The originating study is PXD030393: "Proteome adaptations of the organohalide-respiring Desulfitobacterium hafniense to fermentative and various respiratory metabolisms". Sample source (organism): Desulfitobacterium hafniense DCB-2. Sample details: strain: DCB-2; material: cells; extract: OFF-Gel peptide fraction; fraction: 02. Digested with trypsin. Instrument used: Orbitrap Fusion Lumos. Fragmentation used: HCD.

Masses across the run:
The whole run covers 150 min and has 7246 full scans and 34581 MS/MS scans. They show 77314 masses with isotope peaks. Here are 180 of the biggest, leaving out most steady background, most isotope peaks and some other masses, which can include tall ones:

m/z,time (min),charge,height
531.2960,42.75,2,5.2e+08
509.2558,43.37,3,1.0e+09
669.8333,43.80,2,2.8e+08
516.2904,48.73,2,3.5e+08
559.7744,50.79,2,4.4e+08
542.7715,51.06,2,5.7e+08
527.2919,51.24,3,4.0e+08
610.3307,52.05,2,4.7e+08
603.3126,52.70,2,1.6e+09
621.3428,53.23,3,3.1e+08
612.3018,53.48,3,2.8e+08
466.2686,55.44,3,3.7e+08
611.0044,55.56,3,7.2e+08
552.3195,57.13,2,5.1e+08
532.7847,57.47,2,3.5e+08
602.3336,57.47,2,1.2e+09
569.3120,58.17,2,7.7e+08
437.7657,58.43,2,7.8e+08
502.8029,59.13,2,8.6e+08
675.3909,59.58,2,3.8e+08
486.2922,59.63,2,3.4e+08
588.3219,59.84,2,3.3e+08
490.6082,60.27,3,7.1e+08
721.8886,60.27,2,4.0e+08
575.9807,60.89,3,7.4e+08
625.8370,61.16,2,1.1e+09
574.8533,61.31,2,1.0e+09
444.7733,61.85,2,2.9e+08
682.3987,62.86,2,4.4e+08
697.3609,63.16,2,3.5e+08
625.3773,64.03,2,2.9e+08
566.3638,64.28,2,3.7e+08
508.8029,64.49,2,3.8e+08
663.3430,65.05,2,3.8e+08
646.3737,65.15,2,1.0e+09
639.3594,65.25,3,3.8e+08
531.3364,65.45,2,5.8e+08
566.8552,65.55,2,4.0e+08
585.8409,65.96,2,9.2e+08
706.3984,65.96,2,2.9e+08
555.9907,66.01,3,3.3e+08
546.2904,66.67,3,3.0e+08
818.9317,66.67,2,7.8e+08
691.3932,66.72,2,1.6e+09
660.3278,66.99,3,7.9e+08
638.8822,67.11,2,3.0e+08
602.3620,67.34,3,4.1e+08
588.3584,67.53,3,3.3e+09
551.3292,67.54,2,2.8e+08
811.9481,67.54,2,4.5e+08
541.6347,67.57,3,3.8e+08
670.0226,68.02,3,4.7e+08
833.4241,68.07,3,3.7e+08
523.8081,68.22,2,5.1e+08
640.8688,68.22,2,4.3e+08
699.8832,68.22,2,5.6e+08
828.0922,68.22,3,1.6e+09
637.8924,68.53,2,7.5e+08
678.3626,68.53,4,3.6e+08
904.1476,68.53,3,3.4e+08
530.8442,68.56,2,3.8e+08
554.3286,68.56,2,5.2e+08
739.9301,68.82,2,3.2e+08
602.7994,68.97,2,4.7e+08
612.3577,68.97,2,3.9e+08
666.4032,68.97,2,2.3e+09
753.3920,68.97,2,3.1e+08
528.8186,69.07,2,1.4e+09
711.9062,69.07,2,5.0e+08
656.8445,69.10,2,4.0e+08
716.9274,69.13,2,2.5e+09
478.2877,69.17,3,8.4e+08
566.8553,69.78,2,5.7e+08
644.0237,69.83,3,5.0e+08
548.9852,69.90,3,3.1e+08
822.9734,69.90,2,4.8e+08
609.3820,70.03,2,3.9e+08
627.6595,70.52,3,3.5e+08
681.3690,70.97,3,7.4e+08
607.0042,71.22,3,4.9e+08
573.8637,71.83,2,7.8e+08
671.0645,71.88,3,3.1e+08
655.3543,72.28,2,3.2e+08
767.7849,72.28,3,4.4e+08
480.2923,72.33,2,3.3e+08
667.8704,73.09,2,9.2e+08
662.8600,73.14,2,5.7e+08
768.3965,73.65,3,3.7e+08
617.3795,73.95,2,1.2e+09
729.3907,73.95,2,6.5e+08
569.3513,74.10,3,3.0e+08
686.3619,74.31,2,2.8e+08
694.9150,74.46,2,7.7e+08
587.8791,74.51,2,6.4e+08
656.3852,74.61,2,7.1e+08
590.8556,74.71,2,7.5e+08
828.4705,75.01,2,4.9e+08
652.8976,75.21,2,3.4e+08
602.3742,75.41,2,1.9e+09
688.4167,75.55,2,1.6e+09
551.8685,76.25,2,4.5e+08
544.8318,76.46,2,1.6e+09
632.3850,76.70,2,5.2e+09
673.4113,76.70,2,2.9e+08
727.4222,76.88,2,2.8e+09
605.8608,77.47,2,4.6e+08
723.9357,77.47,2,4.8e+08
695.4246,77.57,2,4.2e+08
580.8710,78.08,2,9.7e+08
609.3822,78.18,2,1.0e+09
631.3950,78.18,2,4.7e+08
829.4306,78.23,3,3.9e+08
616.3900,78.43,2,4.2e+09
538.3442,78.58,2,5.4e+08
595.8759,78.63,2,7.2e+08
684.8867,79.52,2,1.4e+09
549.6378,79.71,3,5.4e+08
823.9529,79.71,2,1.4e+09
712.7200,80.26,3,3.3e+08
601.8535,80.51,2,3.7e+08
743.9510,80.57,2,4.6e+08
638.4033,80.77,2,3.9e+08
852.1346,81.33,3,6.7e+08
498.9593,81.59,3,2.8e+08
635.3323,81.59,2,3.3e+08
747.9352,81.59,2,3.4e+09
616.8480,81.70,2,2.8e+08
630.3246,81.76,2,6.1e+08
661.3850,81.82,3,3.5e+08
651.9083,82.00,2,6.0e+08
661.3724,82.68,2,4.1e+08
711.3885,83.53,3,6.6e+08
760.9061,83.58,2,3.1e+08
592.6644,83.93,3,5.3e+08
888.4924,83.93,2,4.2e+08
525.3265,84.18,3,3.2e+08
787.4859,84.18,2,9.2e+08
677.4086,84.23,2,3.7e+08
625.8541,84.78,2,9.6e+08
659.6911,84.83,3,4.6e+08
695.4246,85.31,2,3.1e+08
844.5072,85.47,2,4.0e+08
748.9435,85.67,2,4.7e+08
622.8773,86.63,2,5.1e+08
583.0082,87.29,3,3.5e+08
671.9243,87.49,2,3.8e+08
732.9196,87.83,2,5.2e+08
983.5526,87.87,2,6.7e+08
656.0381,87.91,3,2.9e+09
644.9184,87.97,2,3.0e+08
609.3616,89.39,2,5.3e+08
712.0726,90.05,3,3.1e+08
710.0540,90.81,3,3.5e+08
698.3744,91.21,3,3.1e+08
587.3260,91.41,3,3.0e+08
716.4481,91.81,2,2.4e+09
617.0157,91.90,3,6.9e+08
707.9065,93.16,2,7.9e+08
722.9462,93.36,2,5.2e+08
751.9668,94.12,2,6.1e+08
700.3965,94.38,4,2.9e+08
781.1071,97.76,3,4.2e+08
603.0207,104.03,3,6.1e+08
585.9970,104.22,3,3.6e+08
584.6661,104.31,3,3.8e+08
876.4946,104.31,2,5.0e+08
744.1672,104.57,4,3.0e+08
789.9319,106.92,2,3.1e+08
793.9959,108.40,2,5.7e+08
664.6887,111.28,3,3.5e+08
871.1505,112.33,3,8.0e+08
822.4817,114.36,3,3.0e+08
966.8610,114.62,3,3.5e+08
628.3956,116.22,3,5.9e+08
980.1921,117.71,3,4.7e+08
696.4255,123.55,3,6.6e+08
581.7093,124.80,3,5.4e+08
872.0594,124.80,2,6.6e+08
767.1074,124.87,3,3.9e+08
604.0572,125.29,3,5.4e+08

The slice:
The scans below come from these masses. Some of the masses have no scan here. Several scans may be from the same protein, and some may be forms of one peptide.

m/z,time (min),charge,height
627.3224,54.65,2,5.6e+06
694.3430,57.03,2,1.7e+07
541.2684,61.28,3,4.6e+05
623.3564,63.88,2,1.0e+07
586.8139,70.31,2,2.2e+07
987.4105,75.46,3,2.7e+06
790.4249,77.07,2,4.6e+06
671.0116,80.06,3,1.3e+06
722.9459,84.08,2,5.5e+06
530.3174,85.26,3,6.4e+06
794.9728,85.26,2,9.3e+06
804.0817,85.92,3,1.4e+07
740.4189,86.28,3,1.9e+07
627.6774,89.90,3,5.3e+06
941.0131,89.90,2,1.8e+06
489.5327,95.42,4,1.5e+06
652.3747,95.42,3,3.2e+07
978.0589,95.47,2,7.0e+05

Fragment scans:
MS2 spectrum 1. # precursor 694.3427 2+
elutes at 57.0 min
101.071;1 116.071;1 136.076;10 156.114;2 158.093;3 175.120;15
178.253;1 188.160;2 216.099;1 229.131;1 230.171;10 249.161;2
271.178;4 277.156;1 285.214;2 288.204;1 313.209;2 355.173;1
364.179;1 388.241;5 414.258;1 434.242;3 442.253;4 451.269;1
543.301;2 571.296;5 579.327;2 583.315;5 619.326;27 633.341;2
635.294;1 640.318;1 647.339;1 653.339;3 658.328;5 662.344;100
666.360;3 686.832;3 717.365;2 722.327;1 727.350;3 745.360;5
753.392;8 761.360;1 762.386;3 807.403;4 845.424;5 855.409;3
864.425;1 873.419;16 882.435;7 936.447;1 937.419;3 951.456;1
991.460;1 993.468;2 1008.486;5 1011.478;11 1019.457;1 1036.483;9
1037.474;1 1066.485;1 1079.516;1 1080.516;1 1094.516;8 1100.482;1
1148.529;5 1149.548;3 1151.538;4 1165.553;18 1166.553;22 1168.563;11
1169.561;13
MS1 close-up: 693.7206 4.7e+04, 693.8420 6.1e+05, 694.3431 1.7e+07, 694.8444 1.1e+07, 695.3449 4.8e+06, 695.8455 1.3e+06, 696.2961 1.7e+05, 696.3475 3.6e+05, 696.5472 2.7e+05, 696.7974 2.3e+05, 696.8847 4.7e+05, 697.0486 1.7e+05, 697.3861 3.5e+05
Best candidate: [TMT6plex]-M[Oxidation]EESSQYLR - 0.99
Annotation: 101.071 Q immonium, 136.076 Y immonium, 158.093 y1-NH3, 175.120 y1, 230.171 tag ion, 271.178 y2-NH3, 288.204 y2, 434.242 y3-NH3, 442.253 b2-CH4SO, 451.269 y3, 571.296 b3-CH4SO, 579.327 y4, 635.294 b3, 658.328 b4-CH4SO, 662.344 parent-CH4SO 2+, 666.360 y5, 722.327 b4, 745.360 b5-CH4SO, 753.392 y6, 864.425 y7-H2O, 873.419 b6-CH4SO, 882.435 y7, 937.419 b6, 993.468 y8-H2O, 1011.478 y8, 1036.483 b7-CH4SO, 1100.482 b7

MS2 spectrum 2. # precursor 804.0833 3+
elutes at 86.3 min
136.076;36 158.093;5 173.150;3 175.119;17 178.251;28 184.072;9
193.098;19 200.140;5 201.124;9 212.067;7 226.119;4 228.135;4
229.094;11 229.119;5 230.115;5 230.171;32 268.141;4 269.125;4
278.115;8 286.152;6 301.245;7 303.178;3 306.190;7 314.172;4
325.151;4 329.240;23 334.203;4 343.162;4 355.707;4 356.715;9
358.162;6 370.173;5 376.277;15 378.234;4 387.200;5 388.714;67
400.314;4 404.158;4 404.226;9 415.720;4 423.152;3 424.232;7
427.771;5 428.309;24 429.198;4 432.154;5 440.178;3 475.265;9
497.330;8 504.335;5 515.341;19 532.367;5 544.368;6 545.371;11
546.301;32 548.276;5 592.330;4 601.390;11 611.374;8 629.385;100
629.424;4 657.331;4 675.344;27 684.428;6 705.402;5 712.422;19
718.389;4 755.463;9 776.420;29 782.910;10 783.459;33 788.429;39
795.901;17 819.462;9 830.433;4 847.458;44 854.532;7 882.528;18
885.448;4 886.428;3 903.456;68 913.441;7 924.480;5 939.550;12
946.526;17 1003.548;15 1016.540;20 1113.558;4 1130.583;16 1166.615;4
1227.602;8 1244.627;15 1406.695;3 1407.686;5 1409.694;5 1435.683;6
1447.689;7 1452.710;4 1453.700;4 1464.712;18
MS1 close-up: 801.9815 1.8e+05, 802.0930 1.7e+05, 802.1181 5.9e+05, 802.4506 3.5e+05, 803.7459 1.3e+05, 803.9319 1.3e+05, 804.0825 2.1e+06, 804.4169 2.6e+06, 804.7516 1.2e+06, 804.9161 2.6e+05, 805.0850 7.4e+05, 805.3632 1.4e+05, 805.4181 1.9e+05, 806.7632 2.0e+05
Best candidate: [TMT6plex]-VVSNM[Oxidation]AVGYNNIDIEAATQR - 0.99
Annotation: 136.076 Y immonium, 158.093 y1-NH3, 175.119 y1, 200.140 internal NI-CO, 201.124 internal ID-CO, 228.135 internal NI, 229.094 internal NN, 229.119 internal ID, 230.115 internal TQ, 230.171 tag ion, 278.115 internal YN, 286.152 y2-NH3, 301.245 a1, 303.178 y2, 314.172 internal IEA, 329.240 b1, 343.162 internal NID, 358.162 internal DIE, 387.200 y3-NH3, 400.314 a2, 404.226 y3, 428.309 b2, 429.198 internal DIEA, 475.265 y4, 497.330 b3-H2O, 515.341 b3, 546.301 y5, 601.390 a4, 611.374 b4-H2O, 629.385 b4, 657.331 y6-H2O, 675.344 y6, 712.422 b5-CH4SO, 776.420 b5, 783.459 b6-CH4SO, 788.429 y7, 819.462 a6, 830.433 b6-NH3, 847.458 b6, 882.528 b7-CH4SO, 885.448 y8-H2O, 886.428 y8-NH3, 903.456 y8, 939.550 b8-CH4SO, 946.526 b7, 1003.548 b8, 1016.540 y9, 1113.558 y10-NH3, 1130.583 y10, 1166.615 b9, 1227.602 y11-NH3, 1244.627 y11, 1407.686 y12, 1447.689 y13-NH3, 1464.712 y13

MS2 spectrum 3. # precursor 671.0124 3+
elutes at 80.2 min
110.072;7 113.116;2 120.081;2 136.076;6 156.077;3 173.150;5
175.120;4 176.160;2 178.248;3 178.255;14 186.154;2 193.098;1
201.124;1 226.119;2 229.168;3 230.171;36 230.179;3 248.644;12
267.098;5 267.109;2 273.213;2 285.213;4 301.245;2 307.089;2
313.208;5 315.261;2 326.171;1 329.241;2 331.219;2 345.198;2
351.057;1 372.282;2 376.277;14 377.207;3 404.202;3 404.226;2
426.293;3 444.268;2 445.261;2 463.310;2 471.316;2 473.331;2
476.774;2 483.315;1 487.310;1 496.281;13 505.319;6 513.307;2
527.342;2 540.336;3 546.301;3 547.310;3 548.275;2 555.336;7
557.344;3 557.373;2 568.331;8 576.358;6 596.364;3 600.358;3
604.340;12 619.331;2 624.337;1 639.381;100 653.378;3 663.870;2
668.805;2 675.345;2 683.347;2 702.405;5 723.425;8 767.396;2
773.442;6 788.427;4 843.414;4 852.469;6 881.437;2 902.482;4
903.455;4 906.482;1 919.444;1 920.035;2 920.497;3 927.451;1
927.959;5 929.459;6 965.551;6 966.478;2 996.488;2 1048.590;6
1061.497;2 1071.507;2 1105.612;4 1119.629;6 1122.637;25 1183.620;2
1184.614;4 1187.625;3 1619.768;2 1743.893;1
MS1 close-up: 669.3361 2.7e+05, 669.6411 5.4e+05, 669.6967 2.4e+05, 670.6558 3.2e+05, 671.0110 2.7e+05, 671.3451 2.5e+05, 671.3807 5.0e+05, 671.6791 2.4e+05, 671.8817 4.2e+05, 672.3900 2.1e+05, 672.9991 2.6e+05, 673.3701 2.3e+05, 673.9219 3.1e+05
Relative to scan 2, this peptide measures about 399.21 Da lighter. Shared peaks include that scan's y1, y3, y5, y6, y7 and y8. Shifted by that mass: scan 2's b5 to 377.207 (b1 here), b7 to 547.310 (b3 here), b8 to 604.340 (b4 here), b9 to 767.396 (b5 here).
Best candidate: [TMT6plex]-M[Oxidation]AVGYNNIDIEAATQR - 0.90
Annotation: 136.076 Y immonium, 175.120 y1, 230.171 tag ion, 377.207 b1, 404.226 y3, 483.315 b3-CH4SO, 540.336 b4-CH4SO, 546.301 y5, 547.310 b3, 604.340 b4, 675.345 y6, 767.396 b5, 788.427 y7, 881.437 b6, 903.455 y8

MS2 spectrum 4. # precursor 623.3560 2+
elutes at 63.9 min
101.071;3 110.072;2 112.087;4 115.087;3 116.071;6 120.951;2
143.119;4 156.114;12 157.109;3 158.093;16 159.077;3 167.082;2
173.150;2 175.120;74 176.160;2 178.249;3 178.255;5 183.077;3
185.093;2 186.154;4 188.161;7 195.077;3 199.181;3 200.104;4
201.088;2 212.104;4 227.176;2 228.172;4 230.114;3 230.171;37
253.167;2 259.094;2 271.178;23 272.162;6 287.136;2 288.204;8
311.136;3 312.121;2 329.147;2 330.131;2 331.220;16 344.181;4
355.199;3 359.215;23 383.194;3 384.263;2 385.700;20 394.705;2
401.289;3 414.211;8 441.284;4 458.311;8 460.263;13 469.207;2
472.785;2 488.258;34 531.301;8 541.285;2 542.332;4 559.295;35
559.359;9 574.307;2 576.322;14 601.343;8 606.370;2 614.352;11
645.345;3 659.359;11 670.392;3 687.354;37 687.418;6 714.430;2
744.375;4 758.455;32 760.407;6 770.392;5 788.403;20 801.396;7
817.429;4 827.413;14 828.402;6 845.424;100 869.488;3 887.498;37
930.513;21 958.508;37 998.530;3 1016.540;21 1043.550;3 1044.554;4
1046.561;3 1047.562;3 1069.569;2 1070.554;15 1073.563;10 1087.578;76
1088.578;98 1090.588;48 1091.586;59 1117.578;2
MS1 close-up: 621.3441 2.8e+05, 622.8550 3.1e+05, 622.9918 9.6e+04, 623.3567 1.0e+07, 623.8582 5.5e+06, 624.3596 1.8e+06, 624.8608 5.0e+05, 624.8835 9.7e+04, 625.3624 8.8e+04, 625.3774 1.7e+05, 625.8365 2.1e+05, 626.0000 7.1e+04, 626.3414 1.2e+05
Best candidate: [TMT6plex]-EEAQTGILR - 0.99
Annotation: 101.071 Q immonium, 112.087 R-NH3 immonium, 157.109 y1-H2O, 158.093 y1-NH3, 159.077 internal TG, 175.120 y1, 183.077 internal EA-H2O, 199.181 internal IL-CO, 200.104 internal AQ, 201.088 internal EA, 212.104 internal QT-H2O, 227.176 internal IL, 230.114 internal QT, 230.171 tag ion, 271.178 y2-NH3, 272.162 internal TGI, 287.136 internal QTG, 288.204 y2, 311.136 internal EAQ-H2O, 329.147 internal EAQ, 331.220 a1, 359.215 b1, 384.263 y3-NH3, 401.289 y3, 441.284 y4-NH3, 458.311 y4, 460.263 a2, 488.258 b2, 531.301 a3, 541.285 b3-H2O, 542.332 y5-NH3, 559.295 b3, 559.359 y5, 614.352 parent-H2O 2+, 659.359 a4, 670.392 y6-NH3, 687.354 b4, 687.418 y6, 758.455 y7, 760.407 a5, 770.392 b5-H2O, 788.403 b5, 817.429 a6, 827.413 b6-H2O, 828.402 b6-NH3, 845.424 b6, 869.488 y8-H2O, 887.498 y8, 930.513 a7, 958.508 b7

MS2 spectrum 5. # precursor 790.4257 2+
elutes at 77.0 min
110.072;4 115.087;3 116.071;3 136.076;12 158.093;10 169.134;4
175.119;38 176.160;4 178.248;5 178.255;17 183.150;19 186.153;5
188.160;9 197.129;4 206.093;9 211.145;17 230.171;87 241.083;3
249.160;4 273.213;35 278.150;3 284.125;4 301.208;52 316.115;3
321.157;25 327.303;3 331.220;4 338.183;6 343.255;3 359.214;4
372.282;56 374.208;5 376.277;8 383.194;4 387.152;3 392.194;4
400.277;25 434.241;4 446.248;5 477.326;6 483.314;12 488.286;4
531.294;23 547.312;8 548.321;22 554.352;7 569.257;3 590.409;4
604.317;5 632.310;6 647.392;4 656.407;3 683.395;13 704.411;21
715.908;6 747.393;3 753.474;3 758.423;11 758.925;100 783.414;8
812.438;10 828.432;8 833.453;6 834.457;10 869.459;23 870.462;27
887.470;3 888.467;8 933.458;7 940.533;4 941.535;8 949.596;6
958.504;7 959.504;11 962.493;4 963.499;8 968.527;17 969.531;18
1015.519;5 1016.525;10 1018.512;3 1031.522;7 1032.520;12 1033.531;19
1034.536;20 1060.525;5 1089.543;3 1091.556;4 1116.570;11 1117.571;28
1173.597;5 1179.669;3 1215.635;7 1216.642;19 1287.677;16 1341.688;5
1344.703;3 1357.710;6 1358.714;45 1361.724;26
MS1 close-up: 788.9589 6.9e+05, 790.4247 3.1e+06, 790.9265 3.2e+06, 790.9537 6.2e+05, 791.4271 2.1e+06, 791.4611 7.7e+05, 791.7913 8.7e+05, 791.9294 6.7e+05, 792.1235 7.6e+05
Best candidate: [TMT6plex]-AVM[Oxidation]AEEGVPLYR - 0.99
Annotation: 136.076 Y immonium, 158.093 y1-NH3, 175.119 y1, 230.171 tag ion, 273.213 a1, 301.208 b1, 316.115 internal EEG, 321.157 y2-NH3, 338.183 y2, 372.282 a2, 374.208 internal PLY, 383.194 internal EGVP, 387.152 internal AEEG, 400.277 b2, 434.241 y3-NH3, 483.314 b3-CH4SO, 531.294 y4-NH3, 547.312 b3, 548.321 y4, 554.352 b4-CH4SO, 647.392 y5, 683.395 b5-CH4SO, 704.411 y6, 747.393 b5, 758.423 parent-CH4SO 2+, 812.438 b6-CH4SO, 833.453 y7, 869.459 b7-CH4SO, 933.458 b7, 962.493 y8, 968.527 b8-CH4SO, 969.531 b8-CH4SO isotope, 1015.519 y9-H2O, 1032.520 b8, 1033.531 y9, 1034.536 y9 isotope, 1116.570 y10-CH4SO, 1215.635 y11-CH4SO

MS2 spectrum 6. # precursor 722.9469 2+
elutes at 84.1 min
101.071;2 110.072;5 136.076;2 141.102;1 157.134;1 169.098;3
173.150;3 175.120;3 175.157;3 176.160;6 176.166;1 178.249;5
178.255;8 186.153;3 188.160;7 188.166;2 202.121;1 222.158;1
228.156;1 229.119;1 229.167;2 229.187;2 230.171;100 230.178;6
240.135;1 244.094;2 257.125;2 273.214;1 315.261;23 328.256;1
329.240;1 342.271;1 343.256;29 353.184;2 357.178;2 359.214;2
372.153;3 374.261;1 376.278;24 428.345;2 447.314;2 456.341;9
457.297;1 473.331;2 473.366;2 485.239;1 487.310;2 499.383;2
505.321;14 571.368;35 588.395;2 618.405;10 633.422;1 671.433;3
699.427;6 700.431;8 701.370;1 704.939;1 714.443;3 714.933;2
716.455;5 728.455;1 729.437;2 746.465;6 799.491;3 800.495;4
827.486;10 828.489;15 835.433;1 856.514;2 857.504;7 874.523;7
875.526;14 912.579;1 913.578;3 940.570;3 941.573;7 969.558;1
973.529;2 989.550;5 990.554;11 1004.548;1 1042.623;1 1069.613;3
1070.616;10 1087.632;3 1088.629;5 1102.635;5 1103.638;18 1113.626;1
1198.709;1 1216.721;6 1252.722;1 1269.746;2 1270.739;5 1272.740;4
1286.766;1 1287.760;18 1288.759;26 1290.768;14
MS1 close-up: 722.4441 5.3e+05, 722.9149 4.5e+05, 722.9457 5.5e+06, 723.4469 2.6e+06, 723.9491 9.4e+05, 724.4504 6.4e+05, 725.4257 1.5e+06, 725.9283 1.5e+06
Best candidate: [TMT6plex]-ILDQQLEK[TMT6plex] - 0.99
Annotation: 101.071 Q immonium, 230.171 tag ion, 315.261 a1, 343.256 b1, 357.178 internal LDQ, 372.153 internal DQQ, 376.278 y1, 428.345 a2, 456.341 b2, 485.239 internal LDQQ, 487.310 y2-H2O, 505.321 y2, 571.368 b3, 618.405 y3, 671.433 a4, 699.427 b4, 728.455 y4-H2O, 729.437 y4-NH3, 746.465 y4, 799.491 a5, 827.486 b5, 856.514 y5-H2O, 857.504 y5-NH3, 874.523 y5, 912.579 a6, 940.570 b6, 989.550 y6, 1069.613 b7, 1102.635 y7

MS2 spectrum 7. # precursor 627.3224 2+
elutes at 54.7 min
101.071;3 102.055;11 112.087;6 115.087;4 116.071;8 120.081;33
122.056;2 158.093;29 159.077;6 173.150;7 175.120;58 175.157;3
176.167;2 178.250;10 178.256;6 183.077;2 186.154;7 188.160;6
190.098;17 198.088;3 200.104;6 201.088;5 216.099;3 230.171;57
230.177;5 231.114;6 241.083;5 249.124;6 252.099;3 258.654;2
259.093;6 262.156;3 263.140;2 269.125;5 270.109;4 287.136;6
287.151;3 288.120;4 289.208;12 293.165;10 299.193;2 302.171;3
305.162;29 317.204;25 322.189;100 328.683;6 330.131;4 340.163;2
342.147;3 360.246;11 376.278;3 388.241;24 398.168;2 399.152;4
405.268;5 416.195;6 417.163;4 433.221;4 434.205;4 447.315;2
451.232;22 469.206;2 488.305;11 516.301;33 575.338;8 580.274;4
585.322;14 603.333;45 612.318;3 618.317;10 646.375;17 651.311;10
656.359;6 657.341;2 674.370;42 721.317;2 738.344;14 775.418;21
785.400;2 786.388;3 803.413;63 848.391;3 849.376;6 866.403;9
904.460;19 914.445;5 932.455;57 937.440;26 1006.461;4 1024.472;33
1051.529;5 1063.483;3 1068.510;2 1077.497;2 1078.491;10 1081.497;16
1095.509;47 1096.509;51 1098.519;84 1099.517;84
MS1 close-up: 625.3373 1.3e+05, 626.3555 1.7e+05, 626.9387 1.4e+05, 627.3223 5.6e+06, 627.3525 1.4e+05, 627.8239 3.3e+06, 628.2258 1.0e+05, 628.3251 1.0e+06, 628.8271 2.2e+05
Best candidate: no peptide assigned

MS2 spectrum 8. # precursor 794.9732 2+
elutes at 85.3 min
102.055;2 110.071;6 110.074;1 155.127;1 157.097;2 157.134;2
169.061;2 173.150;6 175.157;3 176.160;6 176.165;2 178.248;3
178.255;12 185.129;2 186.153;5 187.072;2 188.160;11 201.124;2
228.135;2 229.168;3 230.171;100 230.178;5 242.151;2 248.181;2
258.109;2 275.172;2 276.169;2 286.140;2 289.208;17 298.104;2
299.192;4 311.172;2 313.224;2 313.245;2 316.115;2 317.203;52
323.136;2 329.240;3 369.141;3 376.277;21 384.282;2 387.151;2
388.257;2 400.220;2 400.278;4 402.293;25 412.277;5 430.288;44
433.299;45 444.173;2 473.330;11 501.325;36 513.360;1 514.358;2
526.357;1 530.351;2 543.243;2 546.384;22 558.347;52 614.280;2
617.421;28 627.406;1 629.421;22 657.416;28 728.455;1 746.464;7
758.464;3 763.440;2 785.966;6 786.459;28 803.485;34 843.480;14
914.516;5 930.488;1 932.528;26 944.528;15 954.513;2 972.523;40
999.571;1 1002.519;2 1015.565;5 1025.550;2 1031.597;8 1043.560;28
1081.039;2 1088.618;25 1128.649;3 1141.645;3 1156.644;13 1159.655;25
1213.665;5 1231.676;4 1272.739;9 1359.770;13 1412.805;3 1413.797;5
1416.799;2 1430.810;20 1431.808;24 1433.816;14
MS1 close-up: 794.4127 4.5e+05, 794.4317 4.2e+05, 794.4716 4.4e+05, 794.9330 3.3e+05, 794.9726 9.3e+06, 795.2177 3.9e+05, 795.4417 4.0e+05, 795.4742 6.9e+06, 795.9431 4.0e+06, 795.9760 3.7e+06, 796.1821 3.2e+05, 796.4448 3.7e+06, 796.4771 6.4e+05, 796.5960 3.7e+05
Best candidate: [TMT6plex]-SLAGVEGEALGK[TMT6plex] - 0.99
Annotation: 102.055 E immonium, 157.097 internal GV, 157.134 internal LA-CO, 169.061 internal EG-H2O, 185.129 internal LA, 187.072 internal EG, 228.135 internal AGV, 230.171 tag ion, 242.151 internal LAG, 258.109 internal GEA, 286.140 internal GVE, 289.208 a1, 298.104 internal EGE-H2O, 316.115 internal EGE, 317.203 b1, 376.277 y1, 387.151 internal EGEA, 402.293 a2, 412.277 b2-H2O, 430.288 b2, 433.299 y2, 473.330 a3, 501.325 b3, 530.351 a4, 546.384 y3, 558.347 b4, 617.421 y4, 629.421 a5, 657.416 b5, 728.455 y5-H2O, 746.464 y5, 758.464 a6, 785.966 parent-H2O 2+, 786.459 b6, 803.485 y6, 843.480 b7, 914.516 y7-H2O, 932.528 y7, 944.528 a8, 954.513 b8-H2O, 972.523 b8, 1015.565 a9, 1025.550 b9-H2O, 1031.597 y8, 1043.560 b9, 1088.618 y9, 1128.649 a10, 1141.645 y10-H2O, 1156.644 b10, 1159.655 y10, 1213.665 b11, 1272.739 y11

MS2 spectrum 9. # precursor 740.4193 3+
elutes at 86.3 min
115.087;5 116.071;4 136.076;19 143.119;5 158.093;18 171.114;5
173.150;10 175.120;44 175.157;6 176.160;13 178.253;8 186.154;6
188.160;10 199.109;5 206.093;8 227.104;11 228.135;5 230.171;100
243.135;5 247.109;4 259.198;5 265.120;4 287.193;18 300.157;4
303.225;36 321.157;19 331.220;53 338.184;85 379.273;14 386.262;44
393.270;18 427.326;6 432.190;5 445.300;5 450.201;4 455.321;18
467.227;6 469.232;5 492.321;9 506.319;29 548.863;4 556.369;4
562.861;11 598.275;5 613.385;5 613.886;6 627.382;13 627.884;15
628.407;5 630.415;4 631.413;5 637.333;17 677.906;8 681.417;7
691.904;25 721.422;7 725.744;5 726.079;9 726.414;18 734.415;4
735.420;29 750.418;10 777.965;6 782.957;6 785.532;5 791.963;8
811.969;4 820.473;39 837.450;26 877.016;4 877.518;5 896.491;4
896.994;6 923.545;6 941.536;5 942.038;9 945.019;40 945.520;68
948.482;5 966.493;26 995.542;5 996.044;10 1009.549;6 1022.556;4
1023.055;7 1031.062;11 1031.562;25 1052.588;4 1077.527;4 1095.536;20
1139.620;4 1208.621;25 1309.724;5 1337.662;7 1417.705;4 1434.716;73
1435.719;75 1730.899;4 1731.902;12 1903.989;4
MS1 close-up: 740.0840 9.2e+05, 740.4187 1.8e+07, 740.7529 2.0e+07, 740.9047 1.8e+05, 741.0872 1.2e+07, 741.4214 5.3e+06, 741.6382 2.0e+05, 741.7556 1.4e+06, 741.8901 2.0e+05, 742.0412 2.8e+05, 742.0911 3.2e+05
Best candidate: [TMT6plex]-TPK[TMT6plex]PELEESLGIEYR - 0.99
Annotation: 136.076 Y immonium, 143.119 internal LG-CO, 158.093 y1-NH3, 171.114 internal LG, 175.120 y1, 199.109 internal PE-CO, 227.104 internal PE, 230.171 tag ion, 243.135 internal EL, 300.157 internal GIE, 303.225 a1, 321.157 y2-NH3, 331.220 b1, 338.184 y2, 393.270 b3 2+, 427.326 internal PK[TMT6plex]-CO, 450.201 y3-NH3, 455.321 internal PK[TMT6plex], 467.227 y3, 469.232 internal PELE, 506.319 b5 2+, 562.861 b6 2+, 598.275 internal PELEE, 627.382 b7 2+, 627.884 b7 2+ isotope, 637.333 y5, 681.417 internal PK[TMT6plex]PE, 691.904 b8 2+, 726.414 b9-H2O 2+, 734.415 parent-H2O 3+, 735.420 b9 2+, 750.418 y6, 782.957 b10-H2O 2+, 785.532 b3, 791.963 b10 2+, 820.473 b11 2+, 837.450 y7, 877.016 b12 2+, 877.518 b12 2+ isotope, 896.491 y13 2+, 896.994 y13 2+ isotope, 923.545 internal PK[TMT6plex]PELE, 941.536 b13 2+, 942.038 b13 2+ isotope, 945.019 y14 2+, 945.520 y14 2+ isotope, 948.482 y8-H2O, 966.493 y8, 1077.527 y9-H2O, 1095.536 y9, 1208.621 y10, 1337.662 y11, 1434.716 y12, 1435.719 y12 isotope

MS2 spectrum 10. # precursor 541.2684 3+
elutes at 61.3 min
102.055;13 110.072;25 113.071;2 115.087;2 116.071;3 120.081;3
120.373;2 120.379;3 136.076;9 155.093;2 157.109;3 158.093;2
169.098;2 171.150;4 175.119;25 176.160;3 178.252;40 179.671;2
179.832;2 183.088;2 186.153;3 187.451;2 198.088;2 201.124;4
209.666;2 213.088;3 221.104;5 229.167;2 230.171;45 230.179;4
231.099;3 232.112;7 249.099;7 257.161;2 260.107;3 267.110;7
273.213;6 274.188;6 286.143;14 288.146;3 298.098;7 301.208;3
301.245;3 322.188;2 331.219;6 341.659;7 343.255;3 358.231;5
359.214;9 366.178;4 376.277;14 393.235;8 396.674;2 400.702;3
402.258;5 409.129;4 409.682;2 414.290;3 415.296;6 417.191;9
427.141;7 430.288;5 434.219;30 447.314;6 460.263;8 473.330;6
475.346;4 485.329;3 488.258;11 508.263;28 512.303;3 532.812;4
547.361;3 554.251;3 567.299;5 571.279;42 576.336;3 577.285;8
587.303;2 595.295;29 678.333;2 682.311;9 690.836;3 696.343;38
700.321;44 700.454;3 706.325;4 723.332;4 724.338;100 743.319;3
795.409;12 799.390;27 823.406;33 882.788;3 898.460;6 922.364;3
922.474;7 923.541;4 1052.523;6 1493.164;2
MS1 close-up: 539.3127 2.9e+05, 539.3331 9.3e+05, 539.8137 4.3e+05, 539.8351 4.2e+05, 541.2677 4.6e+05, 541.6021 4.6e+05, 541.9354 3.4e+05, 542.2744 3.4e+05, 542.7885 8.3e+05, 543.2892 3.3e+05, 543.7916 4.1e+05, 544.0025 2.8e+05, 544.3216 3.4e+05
Best candidate: [TMT6plex]-YDSEVVEHC[Carbamidomethyl]VR - 0.99
Annotation: 102.055 E immonium, 110.072 H immonium, 136.076 Y immonium, 157.109 y1-H2O, 158.093 y1-NH3, 175.119 y1, 230.171 tag ion, 232.112 internal C[Carbamidomethyl]V-CO, 249.099 internal EH-H2O, 257.161 y2-NH3, 260.107 internal C[Carbamidomethyl]V, 267.110 internal EH, 274.188 y2, 286.143 y4 2+, 298.098 internal HC[Carbamidomethyl], 341.659 y5-H2O 2+, 366.178 internal VEH, 393.235 b1, 409.129 internal EHC[Carbamidomethyl]-H2O, 417.191 y3-NH3, 427.141 internal EHC[Carbamidomethyl], 434.219 y3, 508.263 b2, 554.251 y4-NH3, 567.299 a3, 571.279 y4, 577.285 b3-H2O, 595.295 b3, 682.311 y5-H2O, 696.343 a4, 700.321 y5, 706.325 b4-H2O, 724.338 b4, 795.409 a5, 799.390 y6, 823.406 b5, 898.460 y7, 922.474 b6

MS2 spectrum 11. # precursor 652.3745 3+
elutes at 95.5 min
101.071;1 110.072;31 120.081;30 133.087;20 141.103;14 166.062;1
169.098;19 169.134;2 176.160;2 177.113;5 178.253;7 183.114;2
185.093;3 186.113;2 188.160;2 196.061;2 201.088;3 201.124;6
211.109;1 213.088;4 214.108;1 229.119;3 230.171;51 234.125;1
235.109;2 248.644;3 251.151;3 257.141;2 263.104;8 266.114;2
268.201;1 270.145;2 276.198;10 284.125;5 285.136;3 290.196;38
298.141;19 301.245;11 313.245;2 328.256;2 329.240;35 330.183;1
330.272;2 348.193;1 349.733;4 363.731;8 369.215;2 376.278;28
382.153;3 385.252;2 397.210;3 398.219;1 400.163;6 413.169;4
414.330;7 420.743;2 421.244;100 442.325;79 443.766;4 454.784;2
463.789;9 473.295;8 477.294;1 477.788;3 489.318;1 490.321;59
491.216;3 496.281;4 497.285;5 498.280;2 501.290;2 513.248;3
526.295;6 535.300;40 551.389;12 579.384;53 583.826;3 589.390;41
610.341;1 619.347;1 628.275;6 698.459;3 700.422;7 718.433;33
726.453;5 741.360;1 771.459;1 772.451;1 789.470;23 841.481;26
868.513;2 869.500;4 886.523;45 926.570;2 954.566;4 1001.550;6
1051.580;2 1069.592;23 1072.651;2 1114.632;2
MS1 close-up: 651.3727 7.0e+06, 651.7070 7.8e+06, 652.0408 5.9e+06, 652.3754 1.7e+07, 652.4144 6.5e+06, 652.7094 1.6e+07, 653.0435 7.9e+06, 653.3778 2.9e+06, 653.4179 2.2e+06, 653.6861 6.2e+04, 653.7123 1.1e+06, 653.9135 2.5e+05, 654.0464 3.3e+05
Best candidate: [TMT6plex]-VIHFDIDPAEVNK[TMT6plex] - 0.99
Annotation: 110.072 H immonium, 120.081 F immonium, 141.103 internal PA-CO, 169.098 internal PA, 185.093 internal DP-CO, 201.088 internal AE, 201.124 internal DI-CO, 213.088 internal DP, 229.119 internal DI, 230.171 tag ion, 235.109 internal FD-CO, 251.151 internal IH, 257.141 internal HF-CO, 263.104 internal FD, 284.125 internal DPA, 285.136 internal HF, 290.196 b3 2+, 298.141 internal PAE, 301.245 a1, 329.240 b1, 363.731 b4 2+, 376.278 y1, 397.210 internal IDPA, 398.219 internal IHF, 400.163 internal HFD, 413.169 internal DPAE, 414.330 a2, 421.244 b5 2+, 442.325 b2, 443.766 y6 2+, 473.295 y2-NH3, 477.788 b6 2+, 490.321 y2, 491.216 internal FDID, 513.248 internal IHFD, 526.295 b7-H2O 2+, 535.300 b7 2+, 551.389 a3, 579.384 b3, 583.826 b8 2+, 589.390 y3, 610.341 b9-H2O 2+, 619.347 b9 2+, 698.459 a4, 700.422 y4-H2O, 718.433 y4, 726.453 b4, 771.459 y5-H2O, 772.451 y5-NH3, 789.470 y5, 841.481 b5, 868.513 y6-H2O, 869.500 y6-NH3, 886.523 y6, 926.570 a6, 954.566 b6, 1001.550 y7, 1051.580 b7-H2O, 1069.592 b7, 1114.632 y8

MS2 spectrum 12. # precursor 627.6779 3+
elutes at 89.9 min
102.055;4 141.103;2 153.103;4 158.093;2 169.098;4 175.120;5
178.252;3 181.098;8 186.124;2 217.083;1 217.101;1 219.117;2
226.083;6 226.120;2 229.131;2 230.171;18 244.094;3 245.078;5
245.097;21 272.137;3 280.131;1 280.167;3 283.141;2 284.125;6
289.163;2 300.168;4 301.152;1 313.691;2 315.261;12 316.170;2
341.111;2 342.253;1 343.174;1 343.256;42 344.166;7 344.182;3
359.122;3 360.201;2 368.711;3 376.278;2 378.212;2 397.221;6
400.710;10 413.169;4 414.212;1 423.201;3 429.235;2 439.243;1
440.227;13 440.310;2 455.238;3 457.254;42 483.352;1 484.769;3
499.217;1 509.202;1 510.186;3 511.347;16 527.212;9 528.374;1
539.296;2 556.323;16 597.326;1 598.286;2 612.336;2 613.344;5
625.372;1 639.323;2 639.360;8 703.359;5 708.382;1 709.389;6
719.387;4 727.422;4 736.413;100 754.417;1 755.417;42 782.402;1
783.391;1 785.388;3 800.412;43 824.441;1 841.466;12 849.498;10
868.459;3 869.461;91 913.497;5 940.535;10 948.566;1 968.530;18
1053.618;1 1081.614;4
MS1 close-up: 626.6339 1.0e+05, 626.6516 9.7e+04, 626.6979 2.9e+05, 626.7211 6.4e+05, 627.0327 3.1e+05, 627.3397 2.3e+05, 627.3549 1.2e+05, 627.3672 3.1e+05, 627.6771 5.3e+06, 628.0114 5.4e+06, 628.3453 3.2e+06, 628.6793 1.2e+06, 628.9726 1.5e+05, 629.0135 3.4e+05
Best candidate: [TMT6plex]-IPADENVLPM[Oxidation]VPAGGR - 0.99
Annotation: 102.055 E immonium, 141.103 internal PA-CO, 158.093 y1-NH3, 169.098 internal PA, 175.120 y1, 217.083 internal DE-CO, 217.101 internal PM[Oxidation]-CO, 226.083 internal EN-H2O, 226.120 internal PAG, 229.131 y5 2+, 230.171 tag ion, 244.094 internal EN, 245.078 internal DE, 245.097 internal PM[Oxidation], 272.137 y3-NH3, 283.141 internal PAGG, 284.125 internal PAD, 289.163 y3, 315.261 a1, 341.111 internal DEN-H2O, 343.174 y4-NH3, 343.256 b1, 344.166 internal PM[Oxidation]V, 359.122 internal DEN, 360.201 y4, 368.711 y8-CH4SO 2+, 400.710 y8 2+, 413.169 internal PADE, 440.227 y5-NH3, 440.310 b2, 457.254 y5, 483.352 a3, 511.347 b3, 527.212 internal PADEN, 539.296 y6-NH3, 556.323 y6, 639.360 y7-CH4SO, 703.359 y7, 727.422 a5, 736.413 y8-CH4SO, 755.417 b5, 783.391 y8-NH3, 800.412 y8, 841.466 a6, 849.498 y9-CH4SO, 869.461 b6, 913.497 y9, 940.535 a7, 948.566 y10-CH4SO, 968.530 b7, 1053.618 a8, 1081.614 b8

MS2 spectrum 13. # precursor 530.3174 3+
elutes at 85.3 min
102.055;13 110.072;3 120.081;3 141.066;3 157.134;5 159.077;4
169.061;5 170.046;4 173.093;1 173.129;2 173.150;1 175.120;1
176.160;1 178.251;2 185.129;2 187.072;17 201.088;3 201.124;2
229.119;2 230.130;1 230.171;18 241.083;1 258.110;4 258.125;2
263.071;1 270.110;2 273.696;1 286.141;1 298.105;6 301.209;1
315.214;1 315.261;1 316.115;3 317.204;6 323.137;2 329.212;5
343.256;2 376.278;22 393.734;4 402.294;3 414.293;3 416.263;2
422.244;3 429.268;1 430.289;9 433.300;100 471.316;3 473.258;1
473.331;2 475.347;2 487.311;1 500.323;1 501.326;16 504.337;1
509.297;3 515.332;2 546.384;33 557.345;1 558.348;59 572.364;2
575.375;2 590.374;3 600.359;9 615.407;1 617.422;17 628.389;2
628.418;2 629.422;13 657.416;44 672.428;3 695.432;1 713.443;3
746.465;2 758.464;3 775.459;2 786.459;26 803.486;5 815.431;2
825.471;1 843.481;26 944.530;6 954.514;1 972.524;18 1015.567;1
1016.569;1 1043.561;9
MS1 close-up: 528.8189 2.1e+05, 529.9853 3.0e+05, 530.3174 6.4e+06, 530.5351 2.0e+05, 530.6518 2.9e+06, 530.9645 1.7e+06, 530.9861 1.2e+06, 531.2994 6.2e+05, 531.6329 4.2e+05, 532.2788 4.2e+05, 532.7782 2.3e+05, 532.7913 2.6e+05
Same neutral mass as scan 8, at another charge and at about the same time. The peaks in common include that scan's b8, b9, y1, y2, y3, y4, y5 and y6.
Best candidate: [TMT6plex]-SLAGVEGEALGK[TMT6plex] - 0.99
Annotation: 102.055 E immonium, 157.134 internal LA-CO, 159.077 internal EG-CO, 169.061 internal EG-H2O, 173.093 internal EA-CO, 185.129 internal LA, 187.072 internal EG, 201.088 internal EA, 201.124 internal VE-CO, 229.119 internal VE, 230.171 tag ion, 258.110 internal GEA, 273.696 y3 2+, 286.141 internal GVE, 298.105 internal EGE-H2O, 316.115 internal EGE, 317.204 b1, 376.278 y1, 393.734 y6-NH3 2+, 402.294 a2, 430.289 b2, 433.300 y2, 473.331 a3, 501.326 b3, 546.384 y3, 558.348 b4, 617.422 y4, 629.422 a5, 657.416 b5, 746.465 y5, 758.464 a6, 786.459 b6, 803.486 y6, 825.471 b7-H2O, 843.481 b7, 944.530 a8, 954.514 b8-H2O, 972.524 b8, 1015.567 a9, 1016.569 a9 isotope, 1043.561 b9

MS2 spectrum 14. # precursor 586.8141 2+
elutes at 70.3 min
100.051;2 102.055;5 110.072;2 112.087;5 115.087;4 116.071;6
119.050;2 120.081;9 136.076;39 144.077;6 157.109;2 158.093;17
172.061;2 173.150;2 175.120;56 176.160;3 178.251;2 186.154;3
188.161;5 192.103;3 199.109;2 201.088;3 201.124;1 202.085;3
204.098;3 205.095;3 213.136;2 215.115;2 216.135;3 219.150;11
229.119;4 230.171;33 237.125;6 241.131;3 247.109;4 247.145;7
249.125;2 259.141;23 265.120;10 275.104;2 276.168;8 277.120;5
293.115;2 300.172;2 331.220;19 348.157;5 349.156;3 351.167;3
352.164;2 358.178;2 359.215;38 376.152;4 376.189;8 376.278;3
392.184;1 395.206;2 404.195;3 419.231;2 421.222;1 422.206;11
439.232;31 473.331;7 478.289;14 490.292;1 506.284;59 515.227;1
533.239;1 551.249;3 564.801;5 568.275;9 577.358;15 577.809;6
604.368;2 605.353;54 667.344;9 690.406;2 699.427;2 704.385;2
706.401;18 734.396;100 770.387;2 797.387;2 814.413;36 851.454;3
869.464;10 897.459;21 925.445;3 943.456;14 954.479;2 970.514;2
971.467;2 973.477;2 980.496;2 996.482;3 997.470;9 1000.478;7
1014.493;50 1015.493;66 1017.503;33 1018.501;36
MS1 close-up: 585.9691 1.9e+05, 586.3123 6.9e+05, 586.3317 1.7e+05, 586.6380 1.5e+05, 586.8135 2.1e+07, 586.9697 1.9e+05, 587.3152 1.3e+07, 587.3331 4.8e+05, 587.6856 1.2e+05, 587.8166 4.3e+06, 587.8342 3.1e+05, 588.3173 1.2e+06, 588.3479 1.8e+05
Best candidate: [TMT6plex]-EFVEYTR - 0.99
Annotation: 102.055 E immonium, 112.087 R-NH3 immonium, 120.081 F immonium, 136.076 Y immonium, 157.109 y1-H2O, 158.093 y1-NH3, 175.120 y1, 201.124 internal VE-CO, 219.150 internal FV-CO, 229.119 internal VE, 230.171 tag ion, 237.125 internal YT-CO, 247.109 internal YT-H2O, 247.145 internal FV, 259.141 y2-NH3, 265.120 internal YT, 275.104 internal EY-H2O, 276.168 y2, 293.115 internal EY, 331.220 a1, 358.178 internal FVE-H2O, 359.215 b1, 376.189 internal FVE, 392.184 internal VEY, 421.222 y3-H2O, 422.206 y3-NH3, 439.232 y3, 478.289 a2, 506.284 b2, 551.249 y4-NH3, 568.275 y4, 577.358 a3, 577.809 parent-H2O 2+, 605.353 b3, 667.344 y5, 706.401 a4, 734.396 b4, 797.387 y6-NH3, 814.413 y6, 869.464 a5, 897.459 b5, 980.496 b6-H2O

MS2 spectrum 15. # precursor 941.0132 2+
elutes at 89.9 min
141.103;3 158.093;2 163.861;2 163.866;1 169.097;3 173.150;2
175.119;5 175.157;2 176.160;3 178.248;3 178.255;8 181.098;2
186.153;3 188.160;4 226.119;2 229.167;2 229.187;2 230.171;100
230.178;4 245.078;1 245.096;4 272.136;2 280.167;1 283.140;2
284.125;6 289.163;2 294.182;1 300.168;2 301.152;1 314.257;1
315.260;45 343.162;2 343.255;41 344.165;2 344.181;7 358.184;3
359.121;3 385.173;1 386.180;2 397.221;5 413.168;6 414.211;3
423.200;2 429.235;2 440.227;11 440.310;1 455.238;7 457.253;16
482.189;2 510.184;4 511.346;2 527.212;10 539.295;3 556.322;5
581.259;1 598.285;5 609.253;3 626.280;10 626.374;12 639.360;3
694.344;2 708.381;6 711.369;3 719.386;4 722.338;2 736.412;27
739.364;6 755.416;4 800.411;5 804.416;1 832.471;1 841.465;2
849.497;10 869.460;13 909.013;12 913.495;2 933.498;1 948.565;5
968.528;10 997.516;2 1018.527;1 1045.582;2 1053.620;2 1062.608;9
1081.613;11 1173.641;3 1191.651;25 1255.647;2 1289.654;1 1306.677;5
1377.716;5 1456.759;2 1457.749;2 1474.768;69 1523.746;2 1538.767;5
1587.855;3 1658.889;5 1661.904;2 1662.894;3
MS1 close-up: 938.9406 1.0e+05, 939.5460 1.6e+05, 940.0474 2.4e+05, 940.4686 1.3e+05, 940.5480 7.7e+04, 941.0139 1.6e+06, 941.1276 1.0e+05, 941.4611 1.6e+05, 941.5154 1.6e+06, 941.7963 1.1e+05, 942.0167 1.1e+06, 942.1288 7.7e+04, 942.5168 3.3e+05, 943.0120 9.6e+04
The same neutral mass as scan 12, in a different charge state and at about the same time. Recurring here: that scan's b7, b8, y1, y3, y5, y6, y8 and y9.
Best candidate: [TMT6plex]-IPADENVLPM[Oxidation]VPAGGR - 0.99
Annotation: 158.093 y1-NH3, 175.119 y1, 226.119 internal PAG, 230.171 tag ion, 272.136 y3-NH3, 283.140 internal PAGG, 284.125 internal PAD, 289.163 y3, 315.260 a1, 343.162 internal ENV, 343.255 b1, 344.165 internal PM[Oxidation]V, 359.121 internal DEN, 413.168 internal PADE, 440.227 y5-NH3, 440.310 b2, 457.253 y5, 511.346 b3, 527.212 internal PADEN, 539.295 y6-NH3, 556.322 y6, 626.280 internal PADENV, 626.374 b4, 639.360 y7-CH4SO, 736.412 y8-CH4SO, 755.416 b5, 800.411 y8, 841.465 a6, 849.497 y9-CH4SO, 869.460 b6, 909.013 parent-CH4SO 2+, 913.495 y9, 948.565 y10-CH4SO, 968.528 b7, 1053.620 a8, 1062.608 y11-CH4SO, 1081.613 b8, 1191.651 y12-CH4SO, 1255.647 y12, 1306.677 y13-CH4SO, 1377.716 y14-CH4SO, 1474.768 y15-CH4SO, 1538.767 y15

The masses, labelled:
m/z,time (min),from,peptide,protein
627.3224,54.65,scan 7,unknown,-
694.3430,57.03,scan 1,[TMT6plex]-M[Oxidation]EESSQYLR,Glyoxylate/hydroxypyruvate reductase B (B8FXC5)
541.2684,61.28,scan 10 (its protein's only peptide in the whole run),[TMT6plex]-YDSEVVEHC[Carbamidomethyl]VR,Putative PAS/PAC sensor protein (B8FPD5) (rests on one peptide)
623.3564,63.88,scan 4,[TMT6plex]-EEAQTGILR,Extracellular solute-binding protein family 1 (B8FYW6)
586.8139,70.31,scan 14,[TMT6plex]-EFVEYTR,Acetolactate synthase (B8FQU7)
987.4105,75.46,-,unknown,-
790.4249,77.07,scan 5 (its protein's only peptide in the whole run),[TMT6plex]-AVM[Oxidation]AEEGVPLYR,Uncharacterized protein (B8FYP5) (rests on one peptide)
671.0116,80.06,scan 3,[TMT6plex]-M[Oxidation]AVGYNNIDIEAATQR,Glyoxylate/hydroxypyruvate reductase B (B8FXC5)
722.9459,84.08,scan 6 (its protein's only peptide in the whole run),[TMT6plex]-ILDQQLEK[TMT6plex],Carbamoyltransferase (B8FQW6) (rests on one peptide)
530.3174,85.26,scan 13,[TMT6plex]-SLAGVEGEALGK[TMT6plex],Extracellular solute-binding protein family 1 (B8FYW6)
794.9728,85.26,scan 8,[TMT6plex]-SLAGVEGEALGK[TMT6plex],Extracellular solute-binding protein family 1 (B8FYW6)
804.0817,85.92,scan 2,[TMT6plex]-VVSNM[Oxidation]AVGYNNIDIEAATQR,Glyoxylate/hydroxypyruvate reductase B (B8FXC5)
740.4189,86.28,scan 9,[TMT6plex]-TPK[TMT6plex]PELEESLGIEYR,Glyoxylate/hydroxypyruvate reductase B (B8FXC5)
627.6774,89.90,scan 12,[TMT6plex]-IPADENVLPM[Oxidation]VPAGGR,Acetolactate synthase (B8FQU7)
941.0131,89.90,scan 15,[TMT6plex]-IPADENVLPM[Oxidation]VPAGGR,Acetolactate synthase (B8FQU7)
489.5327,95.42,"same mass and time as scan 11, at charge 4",[TMT6plex]-VIHFDIDPAEVNK[TMT6plex],Acetolactate synthase (B8FQU7)
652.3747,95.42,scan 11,[TMT6plex]-VIHFDIDPAEVNK[TMT6plex],Acetolactate synthase (B8FQU7)
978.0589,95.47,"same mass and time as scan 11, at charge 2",[TMT6plex]-VIHFDIDPAEVNK[TMT6plex],Acetolactate synthase (B8FQU7)

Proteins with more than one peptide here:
- Scans 1, 2, 3 and 9: 4 peptides of Glyoxylate/hydroxypyruvate reductase B (Dhaf_2820, B8FXC5). These scans cover residues 77-96, 126-134 and 185-199 of its 334 residues.
- Scans 4, 8 and 13: 2 peptides of Extracellular solute-binding protein family 1 (Dhaf_4723, B8FYW6). These scans cover residues 50-61 and 331-339 of its 395 residues.
- Scans 11, 12, 14 and 15: 3 peptides of Acetolactate synthase (Dhaf_3617, B8FQU7). These scans cover residues 224-230, 296-308 and 540-555 of its 563 residues.